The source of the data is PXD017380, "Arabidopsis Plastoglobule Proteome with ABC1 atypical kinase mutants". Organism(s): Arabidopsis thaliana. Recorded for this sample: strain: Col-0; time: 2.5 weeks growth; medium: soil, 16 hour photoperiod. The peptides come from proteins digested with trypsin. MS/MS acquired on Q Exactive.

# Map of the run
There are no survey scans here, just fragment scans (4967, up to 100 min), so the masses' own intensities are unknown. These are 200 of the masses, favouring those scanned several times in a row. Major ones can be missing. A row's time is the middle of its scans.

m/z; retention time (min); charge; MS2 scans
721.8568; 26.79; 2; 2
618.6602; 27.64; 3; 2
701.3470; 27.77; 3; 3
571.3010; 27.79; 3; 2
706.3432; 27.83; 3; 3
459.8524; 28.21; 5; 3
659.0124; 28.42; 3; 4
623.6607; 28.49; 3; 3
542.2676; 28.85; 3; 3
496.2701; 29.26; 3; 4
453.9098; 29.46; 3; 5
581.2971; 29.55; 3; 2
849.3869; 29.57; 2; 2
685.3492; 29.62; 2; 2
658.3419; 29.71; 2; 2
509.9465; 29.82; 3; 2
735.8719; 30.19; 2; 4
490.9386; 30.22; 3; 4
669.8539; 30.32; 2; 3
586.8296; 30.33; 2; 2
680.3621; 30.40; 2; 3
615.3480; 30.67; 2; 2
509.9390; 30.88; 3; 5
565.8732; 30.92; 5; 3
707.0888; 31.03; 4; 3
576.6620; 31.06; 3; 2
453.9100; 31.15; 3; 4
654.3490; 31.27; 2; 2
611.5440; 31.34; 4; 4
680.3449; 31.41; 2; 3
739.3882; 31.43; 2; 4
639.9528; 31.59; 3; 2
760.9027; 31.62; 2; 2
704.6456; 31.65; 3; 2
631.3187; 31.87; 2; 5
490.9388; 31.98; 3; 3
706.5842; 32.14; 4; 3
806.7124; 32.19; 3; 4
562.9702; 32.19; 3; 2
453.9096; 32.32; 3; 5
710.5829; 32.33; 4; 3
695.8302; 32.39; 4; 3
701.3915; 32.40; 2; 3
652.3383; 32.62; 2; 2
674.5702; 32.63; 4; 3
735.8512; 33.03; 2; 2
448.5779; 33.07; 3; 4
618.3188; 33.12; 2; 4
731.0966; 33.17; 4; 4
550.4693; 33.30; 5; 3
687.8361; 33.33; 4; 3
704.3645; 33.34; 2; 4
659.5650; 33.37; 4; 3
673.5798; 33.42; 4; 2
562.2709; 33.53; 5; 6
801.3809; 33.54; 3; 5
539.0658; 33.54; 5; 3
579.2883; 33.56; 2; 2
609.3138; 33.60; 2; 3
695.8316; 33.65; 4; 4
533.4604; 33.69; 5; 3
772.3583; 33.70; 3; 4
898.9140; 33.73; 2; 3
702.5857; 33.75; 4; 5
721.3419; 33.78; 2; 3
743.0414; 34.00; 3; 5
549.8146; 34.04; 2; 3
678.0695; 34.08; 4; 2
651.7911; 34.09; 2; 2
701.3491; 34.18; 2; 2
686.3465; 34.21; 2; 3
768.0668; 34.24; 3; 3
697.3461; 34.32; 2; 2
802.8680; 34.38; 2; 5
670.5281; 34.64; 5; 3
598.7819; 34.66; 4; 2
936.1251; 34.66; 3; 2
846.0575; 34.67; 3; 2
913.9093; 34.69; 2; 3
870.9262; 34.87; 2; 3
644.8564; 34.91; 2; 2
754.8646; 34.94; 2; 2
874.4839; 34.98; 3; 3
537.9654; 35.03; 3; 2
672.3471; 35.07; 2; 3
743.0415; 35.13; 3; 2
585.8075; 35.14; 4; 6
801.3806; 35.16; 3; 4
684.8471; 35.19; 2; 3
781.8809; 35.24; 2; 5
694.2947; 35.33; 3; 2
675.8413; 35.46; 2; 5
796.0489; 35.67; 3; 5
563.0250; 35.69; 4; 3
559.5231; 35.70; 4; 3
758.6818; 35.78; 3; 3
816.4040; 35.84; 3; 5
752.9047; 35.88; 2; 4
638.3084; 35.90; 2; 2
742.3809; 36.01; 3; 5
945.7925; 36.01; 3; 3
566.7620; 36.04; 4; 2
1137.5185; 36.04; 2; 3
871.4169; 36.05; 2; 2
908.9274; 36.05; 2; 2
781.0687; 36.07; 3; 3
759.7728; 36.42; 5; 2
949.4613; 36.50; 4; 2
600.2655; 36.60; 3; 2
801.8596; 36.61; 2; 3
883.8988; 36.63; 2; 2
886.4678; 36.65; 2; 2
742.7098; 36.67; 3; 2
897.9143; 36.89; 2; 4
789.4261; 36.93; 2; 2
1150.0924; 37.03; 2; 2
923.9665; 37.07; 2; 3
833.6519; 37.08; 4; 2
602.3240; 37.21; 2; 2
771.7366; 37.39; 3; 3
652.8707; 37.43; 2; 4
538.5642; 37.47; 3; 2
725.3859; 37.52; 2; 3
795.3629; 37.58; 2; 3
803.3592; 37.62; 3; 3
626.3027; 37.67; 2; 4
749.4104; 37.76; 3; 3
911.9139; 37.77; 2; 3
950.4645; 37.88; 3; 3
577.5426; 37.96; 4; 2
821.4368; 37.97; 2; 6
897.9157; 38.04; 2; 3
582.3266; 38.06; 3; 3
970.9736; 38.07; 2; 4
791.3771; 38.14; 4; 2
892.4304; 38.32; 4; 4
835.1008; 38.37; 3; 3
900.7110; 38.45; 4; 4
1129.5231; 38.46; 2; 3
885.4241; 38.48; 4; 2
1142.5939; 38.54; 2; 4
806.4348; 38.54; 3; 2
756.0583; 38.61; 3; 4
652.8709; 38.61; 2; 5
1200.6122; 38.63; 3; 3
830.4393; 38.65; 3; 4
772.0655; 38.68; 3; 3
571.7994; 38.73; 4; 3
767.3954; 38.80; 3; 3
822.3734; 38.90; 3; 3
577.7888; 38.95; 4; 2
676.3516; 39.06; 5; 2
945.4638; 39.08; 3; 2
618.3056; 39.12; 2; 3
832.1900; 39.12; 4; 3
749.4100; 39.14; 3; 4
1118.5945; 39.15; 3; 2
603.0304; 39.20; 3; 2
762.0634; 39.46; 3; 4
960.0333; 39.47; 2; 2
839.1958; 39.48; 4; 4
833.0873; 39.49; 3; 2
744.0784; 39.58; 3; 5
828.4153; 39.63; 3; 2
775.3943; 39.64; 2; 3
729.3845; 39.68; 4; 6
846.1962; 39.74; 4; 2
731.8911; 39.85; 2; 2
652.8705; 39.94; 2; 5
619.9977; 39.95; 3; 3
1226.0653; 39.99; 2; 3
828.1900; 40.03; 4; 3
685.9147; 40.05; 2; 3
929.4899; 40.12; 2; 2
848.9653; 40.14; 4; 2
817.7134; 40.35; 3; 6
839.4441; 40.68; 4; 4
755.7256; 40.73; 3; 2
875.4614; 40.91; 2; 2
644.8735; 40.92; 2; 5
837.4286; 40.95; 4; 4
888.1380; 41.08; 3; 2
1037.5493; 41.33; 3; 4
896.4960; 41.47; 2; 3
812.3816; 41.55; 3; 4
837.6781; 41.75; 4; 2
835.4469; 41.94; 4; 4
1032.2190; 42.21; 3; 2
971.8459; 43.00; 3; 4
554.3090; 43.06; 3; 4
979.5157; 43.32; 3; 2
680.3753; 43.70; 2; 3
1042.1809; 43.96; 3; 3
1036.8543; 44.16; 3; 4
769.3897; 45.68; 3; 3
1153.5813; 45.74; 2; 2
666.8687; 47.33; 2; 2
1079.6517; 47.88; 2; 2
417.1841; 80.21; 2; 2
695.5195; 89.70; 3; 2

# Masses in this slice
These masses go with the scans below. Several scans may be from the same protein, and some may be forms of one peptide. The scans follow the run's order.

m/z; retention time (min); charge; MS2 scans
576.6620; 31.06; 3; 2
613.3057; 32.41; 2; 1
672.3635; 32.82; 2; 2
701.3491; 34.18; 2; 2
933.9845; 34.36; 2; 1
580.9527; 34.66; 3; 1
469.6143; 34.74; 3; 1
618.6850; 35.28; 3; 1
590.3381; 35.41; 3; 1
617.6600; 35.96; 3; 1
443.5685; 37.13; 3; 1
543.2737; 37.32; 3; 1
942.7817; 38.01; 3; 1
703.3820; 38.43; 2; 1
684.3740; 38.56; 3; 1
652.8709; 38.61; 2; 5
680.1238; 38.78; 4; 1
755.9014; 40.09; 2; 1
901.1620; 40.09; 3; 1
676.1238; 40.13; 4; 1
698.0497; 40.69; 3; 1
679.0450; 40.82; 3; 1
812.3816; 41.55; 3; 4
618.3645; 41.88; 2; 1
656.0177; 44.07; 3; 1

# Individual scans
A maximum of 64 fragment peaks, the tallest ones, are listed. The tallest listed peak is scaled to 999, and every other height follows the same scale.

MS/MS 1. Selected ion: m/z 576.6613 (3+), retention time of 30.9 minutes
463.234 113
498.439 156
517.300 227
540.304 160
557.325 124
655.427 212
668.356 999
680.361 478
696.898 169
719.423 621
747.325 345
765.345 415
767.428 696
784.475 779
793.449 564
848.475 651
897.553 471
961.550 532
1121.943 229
Call: HVVFGQVIEGM[Oxidation]KLVR
Chance of being right: 0.90
From: Peptidyl-prolyl cis-trans isomerase CYP20-3, chloroplastic (CYP20-3, P34791)
Assignments: {"668.36": "b6", "784.48": "y7-CH4SO", "767.43": "b7", "848.48": "y7", "719.42": "y6", "961.55": "y8", "655.43": "y6-CH4SO", "696.90": "y12 2+", "540.30": "b5"}

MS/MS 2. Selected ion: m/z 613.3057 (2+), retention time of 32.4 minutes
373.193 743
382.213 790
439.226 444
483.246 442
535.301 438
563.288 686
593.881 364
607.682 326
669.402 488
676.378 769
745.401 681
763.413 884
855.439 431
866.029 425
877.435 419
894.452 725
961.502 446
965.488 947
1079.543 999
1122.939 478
Call: HTGPGILSMANAG
Chance of being right: 0.99
From: Peptidyl-prolyl cis-trans isomerase CYP20-3, chloroplastic (CYP20-3, P34791) (or a close relative)
Assignments: {"1079.54": "b11", "965.49": "b10", "763.41": "b8", "382.21": "b8 2+", "676.38": "b7", "894.45": "b9", "563.29": "b6", "745.40": "b8-H2O", "483.25": "b10 2+", "535.30": "a6"}

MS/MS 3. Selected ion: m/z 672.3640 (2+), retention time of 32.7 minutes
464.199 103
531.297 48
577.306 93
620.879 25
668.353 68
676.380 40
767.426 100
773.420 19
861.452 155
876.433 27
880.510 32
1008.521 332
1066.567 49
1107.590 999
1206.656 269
Relative to scan 1, the neutral mass is about 384.25 Da lighter. The peaks in common include scan 1's b6 and b7. Shifted by that mass: scan 1's y8 to 577.31 (y5 here).
Call: HVVFGQVIEGMK
Chance of being right: 0.99
From: Peptidyl-prolyl cis-trans isomerase CYP20-3, chloroplastic (CYP20-3, P34791)
Assignments: {"1107.59": "y10", "1008.52": "y9", "1206.66": "y11", "861.45": "y8", "767.43": "b7", "577.31": "y5", "668.35": "b6", "1066.57": "b10", "676.38": "y6", "880.51": "b8"}

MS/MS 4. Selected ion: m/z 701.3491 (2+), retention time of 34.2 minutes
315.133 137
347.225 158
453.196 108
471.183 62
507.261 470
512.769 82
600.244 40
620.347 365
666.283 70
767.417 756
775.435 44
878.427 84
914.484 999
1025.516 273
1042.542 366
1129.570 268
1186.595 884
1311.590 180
Call: TNGSQFFIC[Carbamidomethyl]TVK
Chance of being right: 0.99
From: Peptidyl-prolyl cis-trans isomerase CYP20-3, chloroplastic (CYP20-3, P34791) (or a close relative)
Assignments: {"914.48": "y7", "1186.60": "y10", "767.42": "y6", "507.26": "y4", "1042.54": "y8", "620.35": "y5", "1025.52": "y8-NH3", "1129.57": "y9", "347.23": "y3", "512.77": "y8-H2O 2+", "471.18": "b5-NH3"}

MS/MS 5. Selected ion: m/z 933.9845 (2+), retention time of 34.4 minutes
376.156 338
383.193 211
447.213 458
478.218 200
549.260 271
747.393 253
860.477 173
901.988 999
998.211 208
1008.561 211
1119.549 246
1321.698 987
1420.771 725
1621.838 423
Call: M[Oxidation]VEAVADKFIVVADDTK
Chance of being right: 0.90
From: Probable ribose-5-phosphate isomerase 3, chloroplastic (RPI3, Q9S726)
Assignments: {"901.99": "precursor-CH4SO 2+", "1321.70": "y12", "1420.77": "y13", "376.16": "b3", "549.26": "y5", "747.39": "y7", "383.19": "b4-CH4SO", "478.22": "y4", "860.48": "y8"}

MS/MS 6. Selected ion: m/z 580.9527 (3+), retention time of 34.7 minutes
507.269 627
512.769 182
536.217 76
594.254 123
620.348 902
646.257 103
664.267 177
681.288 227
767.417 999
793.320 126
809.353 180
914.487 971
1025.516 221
Compared with scan 4, the neutral mass is about 339.15 Da heavier. Recurring here: that scan's y4, y5, y6 and y7.
Call: AGPNTNGSQFFIC[Carbamidomethyl]TVK
Chance of being right: 0.90
From: Peptidyl-prolyl cis-trans isomerase CYP20-3, chloroplastic (CYP20-3, P34791)
Assignments: {"767.42": "y6", "914.49": "y7", "620.35": "y5", "507.27": "y4", "681.29": "b8-H2O", "1025.52": "y8-NH3", "512.77": "y8-H2O 2+", "809.35": "b9-H2O", "594.25": "b7-H2O"}

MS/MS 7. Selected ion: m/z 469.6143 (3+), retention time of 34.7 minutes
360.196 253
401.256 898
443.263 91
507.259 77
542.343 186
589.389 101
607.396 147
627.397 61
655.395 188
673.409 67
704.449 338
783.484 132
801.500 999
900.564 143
Call: M[Oxidation]LVFVPPHPLIK
Chance of being right: 0.90
From: Uracil phosphoribosyltransferase, chloroplastic (UPP, Q9M336)
Assignments: {"801.50": "y7", "401.26": "y7 2+", "704.45": "y6", "360.20": "b3", "655.40": "PPHPLI internal", "607.40": "y5", "900.56": "y8", "443.26": "b4-CH4SO", "507.26": "b4"}

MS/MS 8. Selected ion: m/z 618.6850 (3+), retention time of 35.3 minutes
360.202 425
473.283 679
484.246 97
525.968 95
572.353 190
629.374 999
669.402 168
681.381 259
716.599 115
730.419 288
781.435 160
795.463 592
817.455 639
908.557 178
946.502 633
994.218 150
Call: VKPEEVLIESTGVIGQR
Chance of being right: 0.99
From: Arginine biosynthesis bifunctional protein ArgJ, chloroplastic (At2g37500, Q9ZUR7)
Assignments: {"629.37": "y6", "473.28": "y4", "817.46": "y8", "946.50": "y9", "795.46": "b7", "360.20": "y3", "730.42": "y7", "681.38": "PEEVLI internal", "572.35": "y5", "908.56": "b8"}

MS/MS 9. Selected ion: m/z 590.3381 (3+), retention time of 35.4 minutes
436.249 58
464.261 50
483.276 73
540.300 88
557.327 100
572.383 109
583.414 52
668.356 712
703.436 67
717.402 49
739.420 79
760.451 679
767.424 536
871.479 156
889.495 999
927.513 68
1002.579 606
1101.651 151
Compared with scan 1, this peptide measures about 41.03 Da heavier. Recurring here: that scan's b5, b6 and b7. Moved by the same mass, divided by the ion's charge: that scan's y6 to 760.45, y7 to 889.50, y8 to 1002.58, y12 2+ to 717.40.
Call: HVVFGQVIEGMK[Carbamidomethyl]LVR
Chance of being right: 0.70
From: Peptidyl-prolyl cis-trans isomerase CYP20-3, chloroplastic (CYP20-3, P34791), if the peptide is right
Assignments: {"889.50": "y7", "668.36": "b6", "760.45": "y6", "1002.58": "y8", "767.42": "b7", "871.48": "y7-H2O", "1101.65": "y9", "572.38": "y4", "540.30": "b5", "739.42": "b13-H2O 2+", "483.28": "b4", "703.44": "y5", "436.25": "y7-H2O 2+", "717.40": "y12 2+"}

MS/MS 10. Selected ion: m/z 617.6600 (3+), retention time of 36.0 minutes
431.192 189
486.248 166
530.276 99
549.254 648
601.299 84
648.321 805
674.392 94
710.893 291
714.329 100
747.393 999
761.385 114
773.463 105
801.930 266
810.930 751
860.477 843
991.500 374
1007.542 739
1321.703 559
Compared with scan 5, the neutral mass is about 16.00 Da lighter. Shared peaks include scan 5's y5, y7, y8 and y12.
Call: MVEAVADKFIVVADDTK
Chance of being right: 0.99
From: Probable ribose-5-phosphate isomerase 3, chloroplastic (RPI3, Q9S726)
Assignments: {"747.39": "y7", "860.48": "y8", "648.32": "y6", "810.93": "y15 2+", "1007.54": "y9", "549.25": "y5", "1321.70": "y12", "991.50": "b9", "710.89": "y13 2+", "801.93": "y15-H2O 2+", "431.19": "b4", "601.30": "b6"}

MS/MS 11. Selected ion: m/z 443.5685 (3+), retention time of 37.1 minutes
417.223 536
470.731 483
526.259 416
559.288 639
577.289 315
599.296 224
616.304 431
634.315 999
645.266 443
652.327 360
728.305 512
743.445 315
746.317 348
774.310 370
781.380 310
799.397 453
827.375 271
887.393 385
Call: IVM[Oxidation]GLFGEVVPK with an aluminium ion in place of three protons (+23.958 Da); the site is not settled
Chance of being right: 0.40
From: Peptidyl-prolyl cis-trans isomerase CYP20-3, chloroplastic (CYP20-3, P34791), if the peptide is right
Assignments: {"634.32": "y6-H2O", "417.22": "b4", "799.40": "y7", "887.39": "b8", "652.33": "y6", "577.29": "y5-H2O", "781.38": "y7-H2O", "599.30": "y11-H2O 2+"}

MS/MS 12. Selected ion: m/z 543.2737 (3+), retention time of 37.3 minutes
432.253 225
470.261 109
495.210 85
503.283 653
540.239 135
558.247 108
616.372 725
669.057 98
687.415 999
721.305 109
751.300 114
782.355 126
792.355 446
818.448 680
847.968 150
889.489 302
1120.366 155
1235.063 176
Call: SATAASSYAMALADVAK
Chance of being right: 0.90
From: ATP synthase subunit delta, chloroplastic (ATPD, Q9SSS9)
Assignments: {"687.42": "y7", "616.37": "y6", "818.45": "y8", "503.28": "y5", "792.36": "b9-H2O", "889.49": "y9", "432.25": "y4", "721.31": "b8-H2O", "558.25": "b7-H2O"}

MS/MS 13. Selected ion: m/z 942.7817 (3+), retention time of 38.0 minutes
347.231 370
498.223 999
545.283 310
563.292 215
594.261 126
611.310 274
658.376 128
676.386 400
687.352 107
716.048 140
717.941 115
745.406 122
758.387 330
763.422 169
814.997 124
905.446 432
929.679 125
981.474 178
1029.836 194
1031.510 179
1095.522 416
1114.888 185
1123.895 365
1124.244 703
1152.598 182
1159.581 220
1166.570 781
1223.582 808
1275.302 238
Call: HTGPGILSM[Oxidation]ANAGPNTNGSQFFIC[Trioxidation]TVK
Chance of being right: 0.40
From: Peptidyl-prolyl cis-trans isomerase CYP20-3, chloroplastic (CYP20-3, P34791), if the peptide is right
Assignments: {"498.22": "y4", "1223.58": "b13", "1166.57": "b12", "905.45": "y7", "1095.52": "b11", "676.39": "b7", "347.23": "y3", "758.39": "y6", "545.28": "b6-H2O", "611.31": "y5", "563.29": "b6", "981.47": "b10", "763.42": "b8", "658.38": "b7-H2O", "745.41": "b8-H2O"}

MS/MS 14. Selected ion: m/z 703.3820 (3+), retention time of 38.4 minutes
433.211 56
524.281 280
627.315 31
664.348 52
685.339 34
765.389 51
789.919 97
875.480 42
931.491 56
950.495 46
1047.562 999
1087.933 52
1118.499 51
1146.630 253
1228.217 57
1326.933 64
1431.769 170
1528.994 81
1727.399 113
Call: IVM[Oxidation]GLFGEVVPK[Carbamidomethyl]TVENFR
Chance of being right: 0.40
From: Peptidyl-prolyl cis-trans isomerase CYP20-3, chloroplastic (CYP20-3, P34791), if the peptide is right
Assignments: {"1047.56": "y8", "524.28": "y8 2+", "1146.63": "y9", "1431.77": "y12", "789.92": "y13 2+", "433.21": "FGEV internal", "664.35": "y5", "765.39": "y6", "950.50": "y7"}

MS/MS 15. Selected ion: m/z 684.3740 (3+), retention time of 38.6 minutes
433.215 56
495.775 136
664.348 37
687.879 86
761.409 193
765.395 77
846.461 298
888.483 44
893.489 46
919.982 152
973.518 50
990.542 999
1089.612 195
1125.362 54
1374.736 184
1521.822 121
Call: IVM[Oxidation]GLFGEVVPKTVENFR
Chance of being right: 0.99
From: Peptidyl-prolyl cis-trans isomerase CYP20-3, chloroplastic (CYP20-3, P34791)
Assignments: {"990.54": "y8", "846.46": "y15 2+", "1089.61": "y9", "761.41": "y13 2+", "1374.74": "y12", "919.98": "y16 2+", "495.78": "y8 2+", "1521.82": "y13", "687.88": "y12 2+", "765.40": "y6", "973.52": "y8-NH3", "893.49": "y7", "664.35": "y5"}

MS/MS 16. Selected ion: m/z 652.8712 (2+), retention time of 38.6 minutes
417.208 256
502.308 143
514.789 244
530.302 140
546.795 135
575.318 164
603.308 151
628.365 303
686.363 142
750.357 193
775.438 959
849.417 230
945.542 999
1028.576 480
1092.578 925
Relative to scan 15, the neutral mass is about 746.37 Da lighter. Shifted by that mass, divided by the ion's charge: scan 15's y12 to 628.37 (y6 here), y13 to 775.44 (y7 here), y16 2+ to 546.80 (y10 2+ here).
Call: IVM[Oxidation]GLFGEVVPK
Chance of being right: 0.90
From: Peptidyl-prolyl cis-trans isomerase CYP20-3, chloroplastic (CYP20-3, P34791)
Assignments: {"945.54": "y9", "775.44": "y7", "1092.58": "y10", "1028.58": "y10-CH4SO", "628.37": "y6", "514.79": "y10-CH4SO 2+", "502.31": "a5", "530.30": "b5", "546.80": "y10 2+"}

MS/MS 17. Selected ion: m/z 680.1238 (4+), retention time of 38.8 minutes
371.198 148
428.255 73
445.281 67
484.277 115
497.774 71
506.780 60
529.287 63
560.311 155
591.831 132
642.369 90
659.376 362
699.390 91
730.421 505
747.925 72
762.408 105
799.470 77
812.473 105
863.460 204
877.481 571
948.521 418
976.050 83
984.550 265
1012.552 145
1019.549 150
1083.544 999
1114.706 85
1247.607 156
Call: AVEAIKPGM[Oxidation]VLGLGTGSTAAFAVDQIGK
Chance of being right: 0.90
From: Probable ribose-5-phosphate isomerase 3, chloroplastic (RPI3, Q9S726)
Assignments: {"877.48": "y8", "730.42": "y7", "948.52": "y9", "659.38": "y6", "1247.61": "y13-NH3", "560.31": "y5", "1019.55": "y10", "371.20": "b4", "1012.55": "b10", "591.83": "b12 2+", "484.28": "b5", "428.26": "y4-NH3", "497.77": "b10-H2O 2+", "445.28": "y4", "506.78": "b10 2+"}

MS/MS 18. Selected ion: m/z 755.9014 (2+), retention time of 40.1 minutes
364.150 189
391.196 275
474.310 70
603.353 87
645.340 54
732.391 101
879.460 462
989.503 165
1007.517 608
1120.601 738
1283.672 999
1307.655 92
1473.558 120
Call: NIYLQFEEISVR
Chance of being right: 0.99
From: Probable plastid-lipid-associated protein 10, chloroplastic (PAP10, Q8W4F1)
Assignments: {"1283.67": "y10", "1120.60": "y9", "1007.52": "y8", "879.46": "y7", "391.20": "b3", "989.50": "y8-H2O", "732.39": "y6", "603.35": "y5", "474.31": "y4"}

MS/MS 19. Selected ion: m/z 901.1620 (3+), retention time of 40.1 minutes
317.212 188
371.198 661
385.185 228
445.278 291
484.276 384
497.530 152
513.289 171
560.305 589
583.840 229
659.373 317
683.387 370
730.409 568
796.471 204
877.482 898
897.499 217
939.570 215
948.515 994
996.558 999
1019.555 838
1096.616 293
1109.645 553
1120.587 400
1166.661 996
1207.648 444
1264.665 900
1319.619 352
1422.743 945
Compared with scan 17, the neutral mass is about 16.00 Da lighter. Recurring here: that scan's b5, y4, y5, y6, y7, y8, y9 and y10. Shifted by that mass, divided by the ion's charge: scan 17's b10 to 996.56, b12 2+ to 583.84.
Call: AVEAIKPGMVLGLGTGSTAAFAVDQIGK
Chance of being right: 0.99
From: Probable ribose-5-phosphate isomerase 3, chloroplastic (RPI3, Q9S726)
Assignments: {"996.56": "b10", "1166.66": "b12", "948.52": "y9", "1422.74": "y15", "1264.67": "y13", "877.48": "y8", "1019.56": "y10", "371.20": "b4", "560.31": "y5", "730.41": "y7", "1109.65": "b11", "1207.65": "y12", "1120.59": "y11", "484.28": "b5", "659.37": "y6", "445.28": "y4", "583.84": "b12 2+", "897.50": "b9"}

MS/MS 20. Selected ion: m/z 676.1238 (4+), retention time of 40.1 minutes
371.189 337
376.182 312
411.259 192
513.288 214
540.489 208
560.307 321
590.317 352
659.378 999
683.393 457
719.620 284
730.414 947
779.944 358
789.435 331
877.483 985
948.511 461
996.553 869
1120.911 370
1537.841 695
Same neutral mass as scan 19, in a different charge state and at about the same time. Shared peaks include scan 19's b4, b10, y5, y6, y7, y8 and y9.
Call: AVEAIKPGMVLGLGTGSTAAFAVDQIGK
Chance of being right: 0.90
From: Probable ribose-5-phosphate isomerase 3, chloroplastic (RPI3, Q9S726)
Assignments: {"659.38": "y6", "877.48": "y8", "730.41": "y7", "996.55": "b10", "948.51": "y9", "371.19": "b4", "560.31": "y5"}

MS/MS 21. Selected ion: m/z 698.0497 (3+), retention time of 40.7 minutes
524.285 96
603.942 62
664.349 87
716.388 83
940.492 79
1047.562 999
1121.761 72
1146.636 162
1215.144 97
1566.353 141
Call: IVMGLFGEVVPK[Carbamidomethyl]TVENFR
Chance of being right: 0.35
From: Peptidyl-prolyl cis-trans isomerase CYP20-3, chloroplastic (CYP20-3, P34791), if the peptide is right
Assignments: {"1047.56": "y8", "1146.64": "y9", "524.29": "y8 2+", "664.35": "y5", "716.39": "y12 2+", "940.49": "y16 2+"}

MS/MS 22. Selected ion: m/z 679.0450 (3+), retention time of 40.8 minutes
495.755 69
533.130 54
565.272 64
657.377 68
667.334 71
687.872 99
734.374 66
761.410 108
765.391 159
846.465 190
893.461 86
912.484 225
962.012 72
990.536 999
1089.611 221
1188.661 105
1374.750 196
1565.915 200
Against scan 15, this peptide measures about 15.99 Da lighter. Recurring here: that scan's y6, y8, y9, y12, y12 2+, y13 2+ and y15 2+.
Call: IVMGLFGEVVPKTVENFR
Chance of being right: 0.90
From: Peptidyl-prolyl cis-trans isomerase CYP20-3, chloroplastic (CYP20-3, P34791)
Assignments: {"990.54": "y8", "1089.61": "y9", "1374.75": "y12", "846.47": "y15 2+", "765.39": "y6", "761.41": "y13 2+", "1188.66": "y10", "687.87": "y12 2+", "565.27": "y4"}

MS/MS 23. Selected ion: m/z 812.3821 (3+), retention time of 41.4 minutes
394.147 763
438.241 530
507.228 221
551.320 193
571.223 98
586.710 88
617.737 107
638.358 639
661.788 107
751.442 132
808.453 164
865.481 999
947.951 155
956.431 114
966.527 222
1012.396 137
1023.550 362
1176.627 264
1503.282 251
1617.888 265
Call: DFMIQGGDFTEGNGTGGISIYGAK
Chance of being right: 0.90
From: Peptidyl-prolyl cis-trans isomerase CYP20-3, chloroplastic (CYP20-3, P34791)
Assignments: {"865.48": "y9", "394.15": "b3", "638.36": "y6", "438.24": "y4", "1023.55": "y11", "966.53": "y10", "507.23": "b4", "551.32": "y5", "808.45": "y8", "751.44": "y7", "956.43": "y20-NH3 2+"}

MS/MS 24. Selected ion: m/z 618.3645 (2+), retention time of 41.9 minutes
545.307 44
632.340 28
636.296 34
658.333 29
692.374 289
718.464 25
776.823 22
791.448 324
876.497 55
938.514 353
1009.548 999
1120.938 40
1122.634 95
Call: ILAFVFEQIR
Chance of being right: 0.99
From: hypothetical protein (AT9943_LOCUS1560, A0A7G2DXL7)
Assignments: {"1009.55": "y8", "938.51": "y7", "791.45": "y6", "692.37": "y5", "1122.63": "y9", "545.31": "y4"}

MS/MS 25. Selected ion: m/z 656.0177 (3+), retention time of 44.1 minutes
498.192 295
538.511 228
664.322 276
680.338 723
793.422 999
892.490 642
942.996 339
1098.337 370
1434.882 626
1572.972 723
Call: LQYTSAPDVVVLFEAASR
Chance of being right: 0.60
From: Probable plastid-lipid-associated protein 10, chloroplastic (PAP10, Q8W4F1), if the peptide is right
Assignments: {"793.42": "y7", "680.34": "y6", "892.49": "y8", "664.32": "b6"}

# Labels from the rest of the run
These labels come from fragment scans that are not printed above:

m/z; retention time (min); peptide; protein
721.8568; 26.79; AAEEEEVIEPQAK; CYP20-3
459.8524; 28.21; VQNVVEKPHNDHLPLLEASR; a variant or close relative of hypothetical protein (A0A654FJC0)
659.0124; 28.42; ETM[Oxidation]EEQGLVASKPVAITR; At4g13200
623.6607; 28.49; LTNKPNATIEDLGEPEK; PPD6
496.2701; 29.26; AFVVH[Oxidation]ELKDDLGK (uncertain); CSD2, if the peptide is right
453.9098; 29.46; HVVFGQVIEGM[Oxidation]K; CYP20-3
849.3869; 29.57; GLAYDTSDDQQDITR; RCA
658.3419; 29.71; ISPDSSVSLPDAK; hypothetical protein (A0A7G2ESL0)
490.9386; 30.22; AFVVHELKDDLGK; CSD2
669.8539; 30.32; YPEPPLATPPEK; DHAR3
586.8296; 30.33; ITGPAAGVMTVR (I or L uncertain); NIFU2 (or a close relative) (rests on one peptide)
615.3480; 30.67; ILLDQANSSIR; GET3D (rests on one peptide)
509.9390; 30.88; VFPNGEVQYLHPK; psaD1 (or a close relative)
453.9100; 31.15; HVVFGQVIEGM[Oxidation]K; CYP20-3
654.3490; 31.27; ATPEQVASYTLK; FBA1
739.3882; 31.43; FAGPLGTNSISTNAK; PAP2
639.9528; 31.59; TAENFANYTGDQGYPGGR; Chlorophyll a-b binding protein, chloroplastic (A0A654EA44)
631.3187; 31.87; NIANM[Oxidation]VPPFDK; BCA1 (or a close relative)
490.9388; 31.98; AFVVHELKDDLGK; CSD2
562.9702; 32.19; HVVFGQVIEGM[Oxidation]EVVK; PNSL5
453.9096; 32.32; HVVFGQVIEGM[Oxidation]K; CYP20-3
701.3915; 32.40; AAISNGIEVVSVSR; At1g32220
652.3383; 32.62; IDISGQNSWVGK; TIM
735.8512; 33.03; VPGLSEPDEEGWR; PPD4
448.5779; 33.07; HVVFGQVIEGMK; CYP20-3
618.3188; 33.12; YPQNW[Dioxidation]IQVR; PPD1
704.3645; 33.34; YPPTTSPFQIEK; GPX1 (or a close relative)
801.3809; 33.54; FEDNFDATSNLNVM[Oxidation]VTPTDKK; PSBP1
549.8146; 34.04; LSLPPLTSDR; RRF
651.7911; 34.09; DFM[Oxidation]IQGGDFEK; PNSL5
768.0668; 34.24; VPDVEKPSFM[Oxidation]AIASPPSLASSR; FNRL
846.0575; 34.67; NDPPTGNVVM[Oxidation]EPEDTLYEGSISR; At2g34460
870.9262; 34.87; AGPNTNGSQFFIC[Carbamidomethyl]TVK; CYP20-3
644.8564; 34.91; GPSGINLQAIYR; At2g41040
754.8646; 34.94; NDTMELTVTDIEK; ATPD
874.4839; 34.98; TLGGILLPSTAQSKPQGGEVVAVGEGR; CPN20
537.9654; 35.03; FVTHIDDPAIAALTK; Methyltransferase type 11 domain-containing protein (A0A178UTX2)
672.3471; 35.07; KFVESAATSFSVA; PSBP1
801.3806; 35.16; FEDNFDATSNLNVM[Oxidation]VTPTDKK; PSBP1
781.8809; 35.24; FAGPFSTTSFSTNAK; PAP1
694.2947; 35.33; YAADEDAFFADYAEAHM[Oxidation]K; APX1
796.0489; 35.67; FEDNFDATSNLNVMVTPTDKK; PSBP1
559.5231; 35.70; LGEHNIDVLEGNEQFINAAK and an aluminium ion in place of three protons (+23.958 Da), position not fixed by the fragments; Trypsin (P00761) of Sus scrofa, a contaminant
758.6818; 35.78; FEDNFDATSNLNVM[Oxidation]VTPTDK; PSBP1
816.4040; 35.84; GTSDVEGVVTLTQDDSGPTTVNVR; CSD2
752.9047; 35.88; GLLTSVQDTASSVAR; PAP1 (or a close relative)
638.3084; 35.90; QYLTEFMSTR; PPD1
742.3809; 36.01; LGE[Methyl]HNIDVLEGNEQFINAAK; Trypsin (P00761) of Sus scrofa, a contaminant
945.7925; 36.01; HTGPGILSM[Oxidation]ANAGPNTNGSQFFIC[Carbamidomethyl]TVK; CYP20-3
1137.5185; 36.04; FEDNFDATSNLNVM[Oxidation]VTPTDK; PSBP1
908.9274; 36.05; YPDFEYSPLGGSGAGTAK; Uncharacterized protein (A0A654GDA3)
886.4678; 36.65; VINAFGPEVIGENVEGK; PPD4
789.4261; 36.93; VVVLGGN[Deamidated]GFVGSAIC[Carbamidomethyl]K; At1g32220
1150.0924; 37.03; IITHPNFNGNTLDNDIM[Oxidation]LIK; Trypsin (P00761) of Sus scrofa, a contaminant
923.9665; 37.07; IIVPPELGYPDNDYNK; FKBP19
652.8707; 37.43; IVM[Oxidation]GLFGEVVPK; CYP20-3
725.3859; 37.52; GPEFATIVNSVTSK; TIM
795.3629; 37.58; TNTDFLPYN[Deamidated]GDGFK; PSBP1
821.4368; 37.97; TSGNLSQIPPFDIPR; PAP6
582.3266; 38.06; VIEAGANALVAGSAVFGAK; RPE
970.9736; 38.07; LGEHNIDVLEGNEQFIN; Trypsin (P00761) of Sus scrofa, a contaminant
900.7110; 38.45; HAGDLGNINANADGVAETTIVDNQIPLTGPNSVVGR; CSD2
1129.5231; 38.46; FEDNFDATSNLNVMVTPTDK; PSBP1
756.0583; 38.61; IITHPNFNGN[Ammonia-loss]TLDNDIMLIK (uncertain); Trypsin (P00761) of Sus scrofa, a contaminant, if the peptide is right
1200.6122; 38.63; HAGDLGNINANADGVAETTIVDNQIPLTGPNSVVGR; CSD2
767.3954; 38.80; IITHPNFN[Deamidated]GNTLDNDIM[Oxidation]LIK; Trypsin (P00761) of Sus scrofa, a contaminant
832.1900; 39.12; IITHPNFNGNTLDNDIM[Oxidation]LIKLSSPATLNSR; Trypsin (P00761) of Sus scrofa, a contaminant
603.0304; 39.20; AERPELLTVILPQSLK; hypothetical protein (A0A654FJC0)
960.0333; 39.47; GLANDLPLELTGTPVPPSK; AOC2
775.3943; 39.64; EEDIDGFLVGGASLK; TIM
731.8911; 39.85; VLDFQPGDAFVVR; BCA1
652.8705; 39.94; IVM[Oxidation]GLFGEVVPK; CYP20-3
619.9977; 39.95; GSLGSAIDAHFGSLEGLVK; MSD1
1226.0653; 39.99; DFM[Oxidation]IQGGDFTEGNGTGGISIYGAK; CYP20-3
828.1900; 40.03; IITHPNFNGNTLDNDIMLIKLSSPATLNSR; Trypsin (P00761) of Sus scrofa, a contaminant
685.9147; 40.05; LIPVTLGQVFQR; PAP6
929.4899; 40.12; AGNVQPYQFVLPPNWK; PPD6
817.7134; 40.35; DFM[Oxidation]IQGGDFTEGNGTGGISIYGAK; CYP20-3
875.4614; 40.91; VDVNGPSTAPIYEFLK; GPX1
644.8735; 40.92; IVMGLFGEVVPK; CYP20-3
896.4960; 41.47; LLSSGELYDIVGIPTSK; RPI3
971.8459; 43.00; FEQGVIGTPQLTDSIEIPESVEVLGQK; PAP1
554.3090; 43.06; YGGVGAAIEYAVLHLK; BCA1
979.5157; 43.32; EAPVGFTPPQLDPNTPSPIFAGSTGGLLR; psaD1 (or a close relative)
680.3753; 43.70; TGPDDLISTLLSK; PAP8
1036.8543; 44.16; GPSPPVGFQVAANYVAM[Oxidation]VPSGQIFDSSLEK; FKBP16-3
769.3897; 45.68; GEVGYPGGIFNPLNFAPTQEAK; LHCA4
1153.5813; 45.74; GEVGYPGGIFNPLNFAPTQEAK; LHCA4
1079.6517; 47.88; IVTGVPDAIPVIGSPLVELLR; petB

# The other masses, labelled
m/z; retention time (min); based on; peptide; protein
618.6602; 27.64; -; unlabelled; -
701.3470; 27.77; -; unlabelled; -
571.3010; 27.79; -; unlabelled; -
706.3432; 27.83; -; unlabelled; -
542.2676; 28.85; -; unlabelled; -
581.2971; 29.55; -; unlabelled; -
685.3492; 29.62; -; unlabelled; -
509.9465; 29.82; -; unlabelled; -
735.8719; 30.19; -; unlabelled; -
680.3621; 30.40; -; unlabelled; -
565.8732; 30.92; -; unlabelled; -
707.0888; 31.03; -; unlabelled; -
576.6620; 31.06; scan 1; HVVFGQVIEGM[Oxidation]KLVR; CYP20-3
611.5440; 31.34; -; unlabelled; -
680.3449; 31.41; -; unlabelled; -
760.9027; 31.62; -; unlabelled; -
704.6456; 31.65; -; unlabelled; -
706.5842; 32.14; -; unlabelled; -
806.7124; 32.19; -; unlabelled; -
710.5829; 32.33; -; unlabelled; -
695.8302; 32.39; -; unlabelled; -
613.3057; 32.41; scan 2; HTGPGILSMANAG; CYP20-3 (or a close relative)
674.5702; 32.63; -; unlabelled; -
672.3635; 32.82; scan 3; HVVFGQVIEGMK; CYP20-3
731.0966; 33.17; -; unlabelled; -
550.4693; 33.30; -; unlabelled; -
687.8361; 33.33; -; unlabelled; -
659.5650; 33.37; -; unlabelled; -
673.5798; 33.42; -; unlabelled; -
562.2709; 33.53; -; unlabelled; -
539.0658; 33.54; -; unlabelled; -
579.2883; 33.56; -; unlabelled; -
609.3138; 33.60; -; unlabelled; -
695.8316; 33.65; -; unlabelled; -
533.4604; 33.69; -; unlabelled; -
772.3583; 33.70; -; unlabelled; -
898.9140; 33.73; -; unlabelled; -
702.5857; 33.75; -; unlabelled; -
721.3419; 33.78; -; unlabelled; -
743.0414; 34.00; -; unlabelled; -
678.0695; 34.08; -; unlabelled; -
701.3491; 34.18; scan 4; TNGSQFFIC[Carbamidomethyl]TVK; CYP20-3 (or a close relative)
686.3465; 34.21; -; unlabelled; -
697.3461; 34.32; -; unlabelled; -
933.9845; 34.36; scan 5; M[Oxidation]VEAVADKFIVVADDTK; RPI3
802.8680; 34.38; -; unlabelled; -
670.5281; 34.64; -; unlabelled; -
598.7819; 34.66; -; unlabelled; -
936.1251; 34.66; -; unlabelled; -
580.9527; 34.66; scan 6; AGPNTNGSQFFIC[Carbamidomethyl]TVK; CYP20-3
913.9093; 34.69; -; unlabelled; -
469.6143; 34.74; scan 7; M[Oxidation]LVFVPPHPLIK; UPP
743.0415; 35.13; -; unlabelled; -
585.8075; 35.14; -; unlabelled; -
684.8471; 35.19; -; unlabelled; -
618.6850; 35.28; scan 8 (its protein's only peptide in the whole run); VKPEEVLIESTGVIGQR; At2g37500 (rests on one peptide)
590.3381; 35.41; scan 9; HVVFGQVIEGMK[Carbamidomethyl]LVR (uncertain); CYP20-3, if the peptide is right
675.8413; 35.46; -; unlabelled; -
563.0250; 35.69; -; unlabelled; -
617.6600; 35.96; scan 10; MVEAVADKFIVVADDTK; RPI3
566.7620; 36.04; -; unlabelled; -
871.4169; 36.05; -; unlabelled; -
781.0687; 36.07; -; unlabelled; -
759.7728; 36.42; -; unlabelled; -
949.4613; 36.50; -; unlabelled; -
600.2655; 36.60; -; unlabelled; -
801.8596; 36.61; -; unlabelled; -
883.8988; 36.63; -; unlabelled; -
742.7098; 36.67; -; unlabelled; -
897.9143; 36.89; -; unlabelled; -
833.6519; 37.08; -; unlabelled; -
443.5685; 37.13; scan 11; IVM[Oxidation]GLFGEVVPK and an aluminium ion in place of three protons (+23.958 Da), position not fixed by the fragments (only a guess); CYP20-3, if the peptide is right
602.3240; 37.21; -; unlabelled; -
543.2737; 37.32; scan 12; SATAASSYAMALADVAK; ATPD
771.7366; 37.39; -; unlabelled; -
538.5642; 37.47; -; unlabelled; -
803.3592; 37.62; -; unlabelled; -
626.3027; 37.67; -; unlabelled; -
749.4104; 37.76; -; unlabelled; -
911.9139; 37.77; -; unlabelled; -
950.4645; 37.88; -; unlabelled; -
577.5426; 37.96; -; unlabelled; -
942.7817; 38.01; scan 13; HTGPGILSM[Oxidation]ANAGPNTNGSQFFIC[Trioxidation]TVK (only a guess); CYP20-3, if the peptide is right
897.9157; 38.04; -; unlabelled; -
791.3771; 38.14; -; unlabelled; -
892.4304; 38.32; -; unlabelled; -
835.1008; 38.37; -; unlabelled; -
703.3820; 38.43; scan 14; IVM[Oxidation]GLFGEVVPK[Carbamidomethyl]TVENFR (only a guess); CYP20-3, if the peptide is right
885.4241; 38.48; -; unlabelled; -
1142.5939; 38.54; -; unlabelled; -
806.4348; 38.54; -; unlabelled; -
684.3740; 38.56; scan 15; IVM[Oxidation]GLFGEVVPKTVENFR; CYP20-3
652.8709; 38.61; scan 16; IVM[Oxidation]GLFGEVVPK; CYP20-3
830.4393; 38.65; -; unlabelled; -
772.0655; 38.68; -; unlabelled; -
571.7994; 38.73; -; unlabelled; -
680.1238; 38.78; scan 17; AVEAIKPGM[Oxidation]VLGLGTGSTAAFAVDQIGK; RPI3
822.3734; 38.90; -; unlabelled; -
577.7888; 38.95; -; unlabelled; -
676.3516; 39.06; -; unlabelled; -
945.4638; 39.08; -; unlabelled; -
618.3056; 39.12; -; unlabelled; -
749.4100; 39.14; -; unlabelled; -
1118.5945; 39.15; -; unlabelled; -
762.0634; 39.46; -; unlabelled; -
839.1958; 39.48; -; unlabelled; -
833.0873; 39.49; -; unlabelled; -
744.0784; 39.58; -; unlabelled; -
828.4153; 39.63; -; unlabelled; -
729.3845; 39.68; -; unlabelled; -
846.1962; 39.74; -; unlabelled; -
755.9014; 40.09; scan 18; NIYLQFEEISVR; PAP10
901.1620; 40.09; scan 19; AVEAIKPGMVLGLGTGSTAAFAVDQIGK; RPI3
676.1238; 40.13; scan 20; AVEAIKPGMVLGLGTGSTAAFAVDQIGK; RPI3
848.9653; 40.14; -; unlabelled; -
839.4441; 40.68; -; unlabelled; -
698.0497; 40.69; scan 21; IVMGLFGEVVPK[Carbamidomethyl]TVENFR (only a guess); CYP20-3, if the peptide is right
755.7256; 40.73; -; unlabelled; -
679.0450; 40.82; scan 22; IVMGLFGEVVPKTVENFR; CYP20-3
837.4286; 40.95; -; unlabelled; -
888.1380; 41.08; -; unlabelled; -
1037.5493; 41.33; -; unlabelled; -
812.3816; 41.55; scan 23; DFMIQGGDFTEGNGTGGISIYGAK; CYP20-3
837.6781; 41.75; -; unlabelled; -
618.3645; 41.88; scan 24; ILAFVFEQIR; hypothetical protein (A0A7G2DXL7)
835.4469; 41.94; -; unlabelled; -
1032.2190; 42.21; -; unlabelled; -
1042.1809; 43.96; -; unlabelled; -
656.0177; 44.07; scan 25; LQYTSAPDVVVLFEAASR (uncertain); PAP10, if the peptide is right
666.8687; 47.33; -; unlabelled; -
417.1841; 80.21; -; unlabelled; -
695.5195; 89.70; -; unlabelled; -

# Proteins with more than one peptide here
- Scans 1, 2, 3, 4, 6, 15, 16, 22 and 23: 8 peptides of Peptidyl-prolyl cis-trans isomerase CYP20-3, chloroplastic (CYP20-3, P34791). These scans cover residues 111-128, 150-173, 183-209 and 217-231 of its 260 residues. 2 of the peptides could also come from a close relative. Scans 9, 11, 13, 14 and 21 may belong here too.
- Scans 5, 10, 17, 19 and 20: 2 peptides of Probable ribose-5-phosphate isomerase 3, chloroplastic (RPI3, Q9S726). These scans cover residues 56-83 and 151-167 of its 276 residues.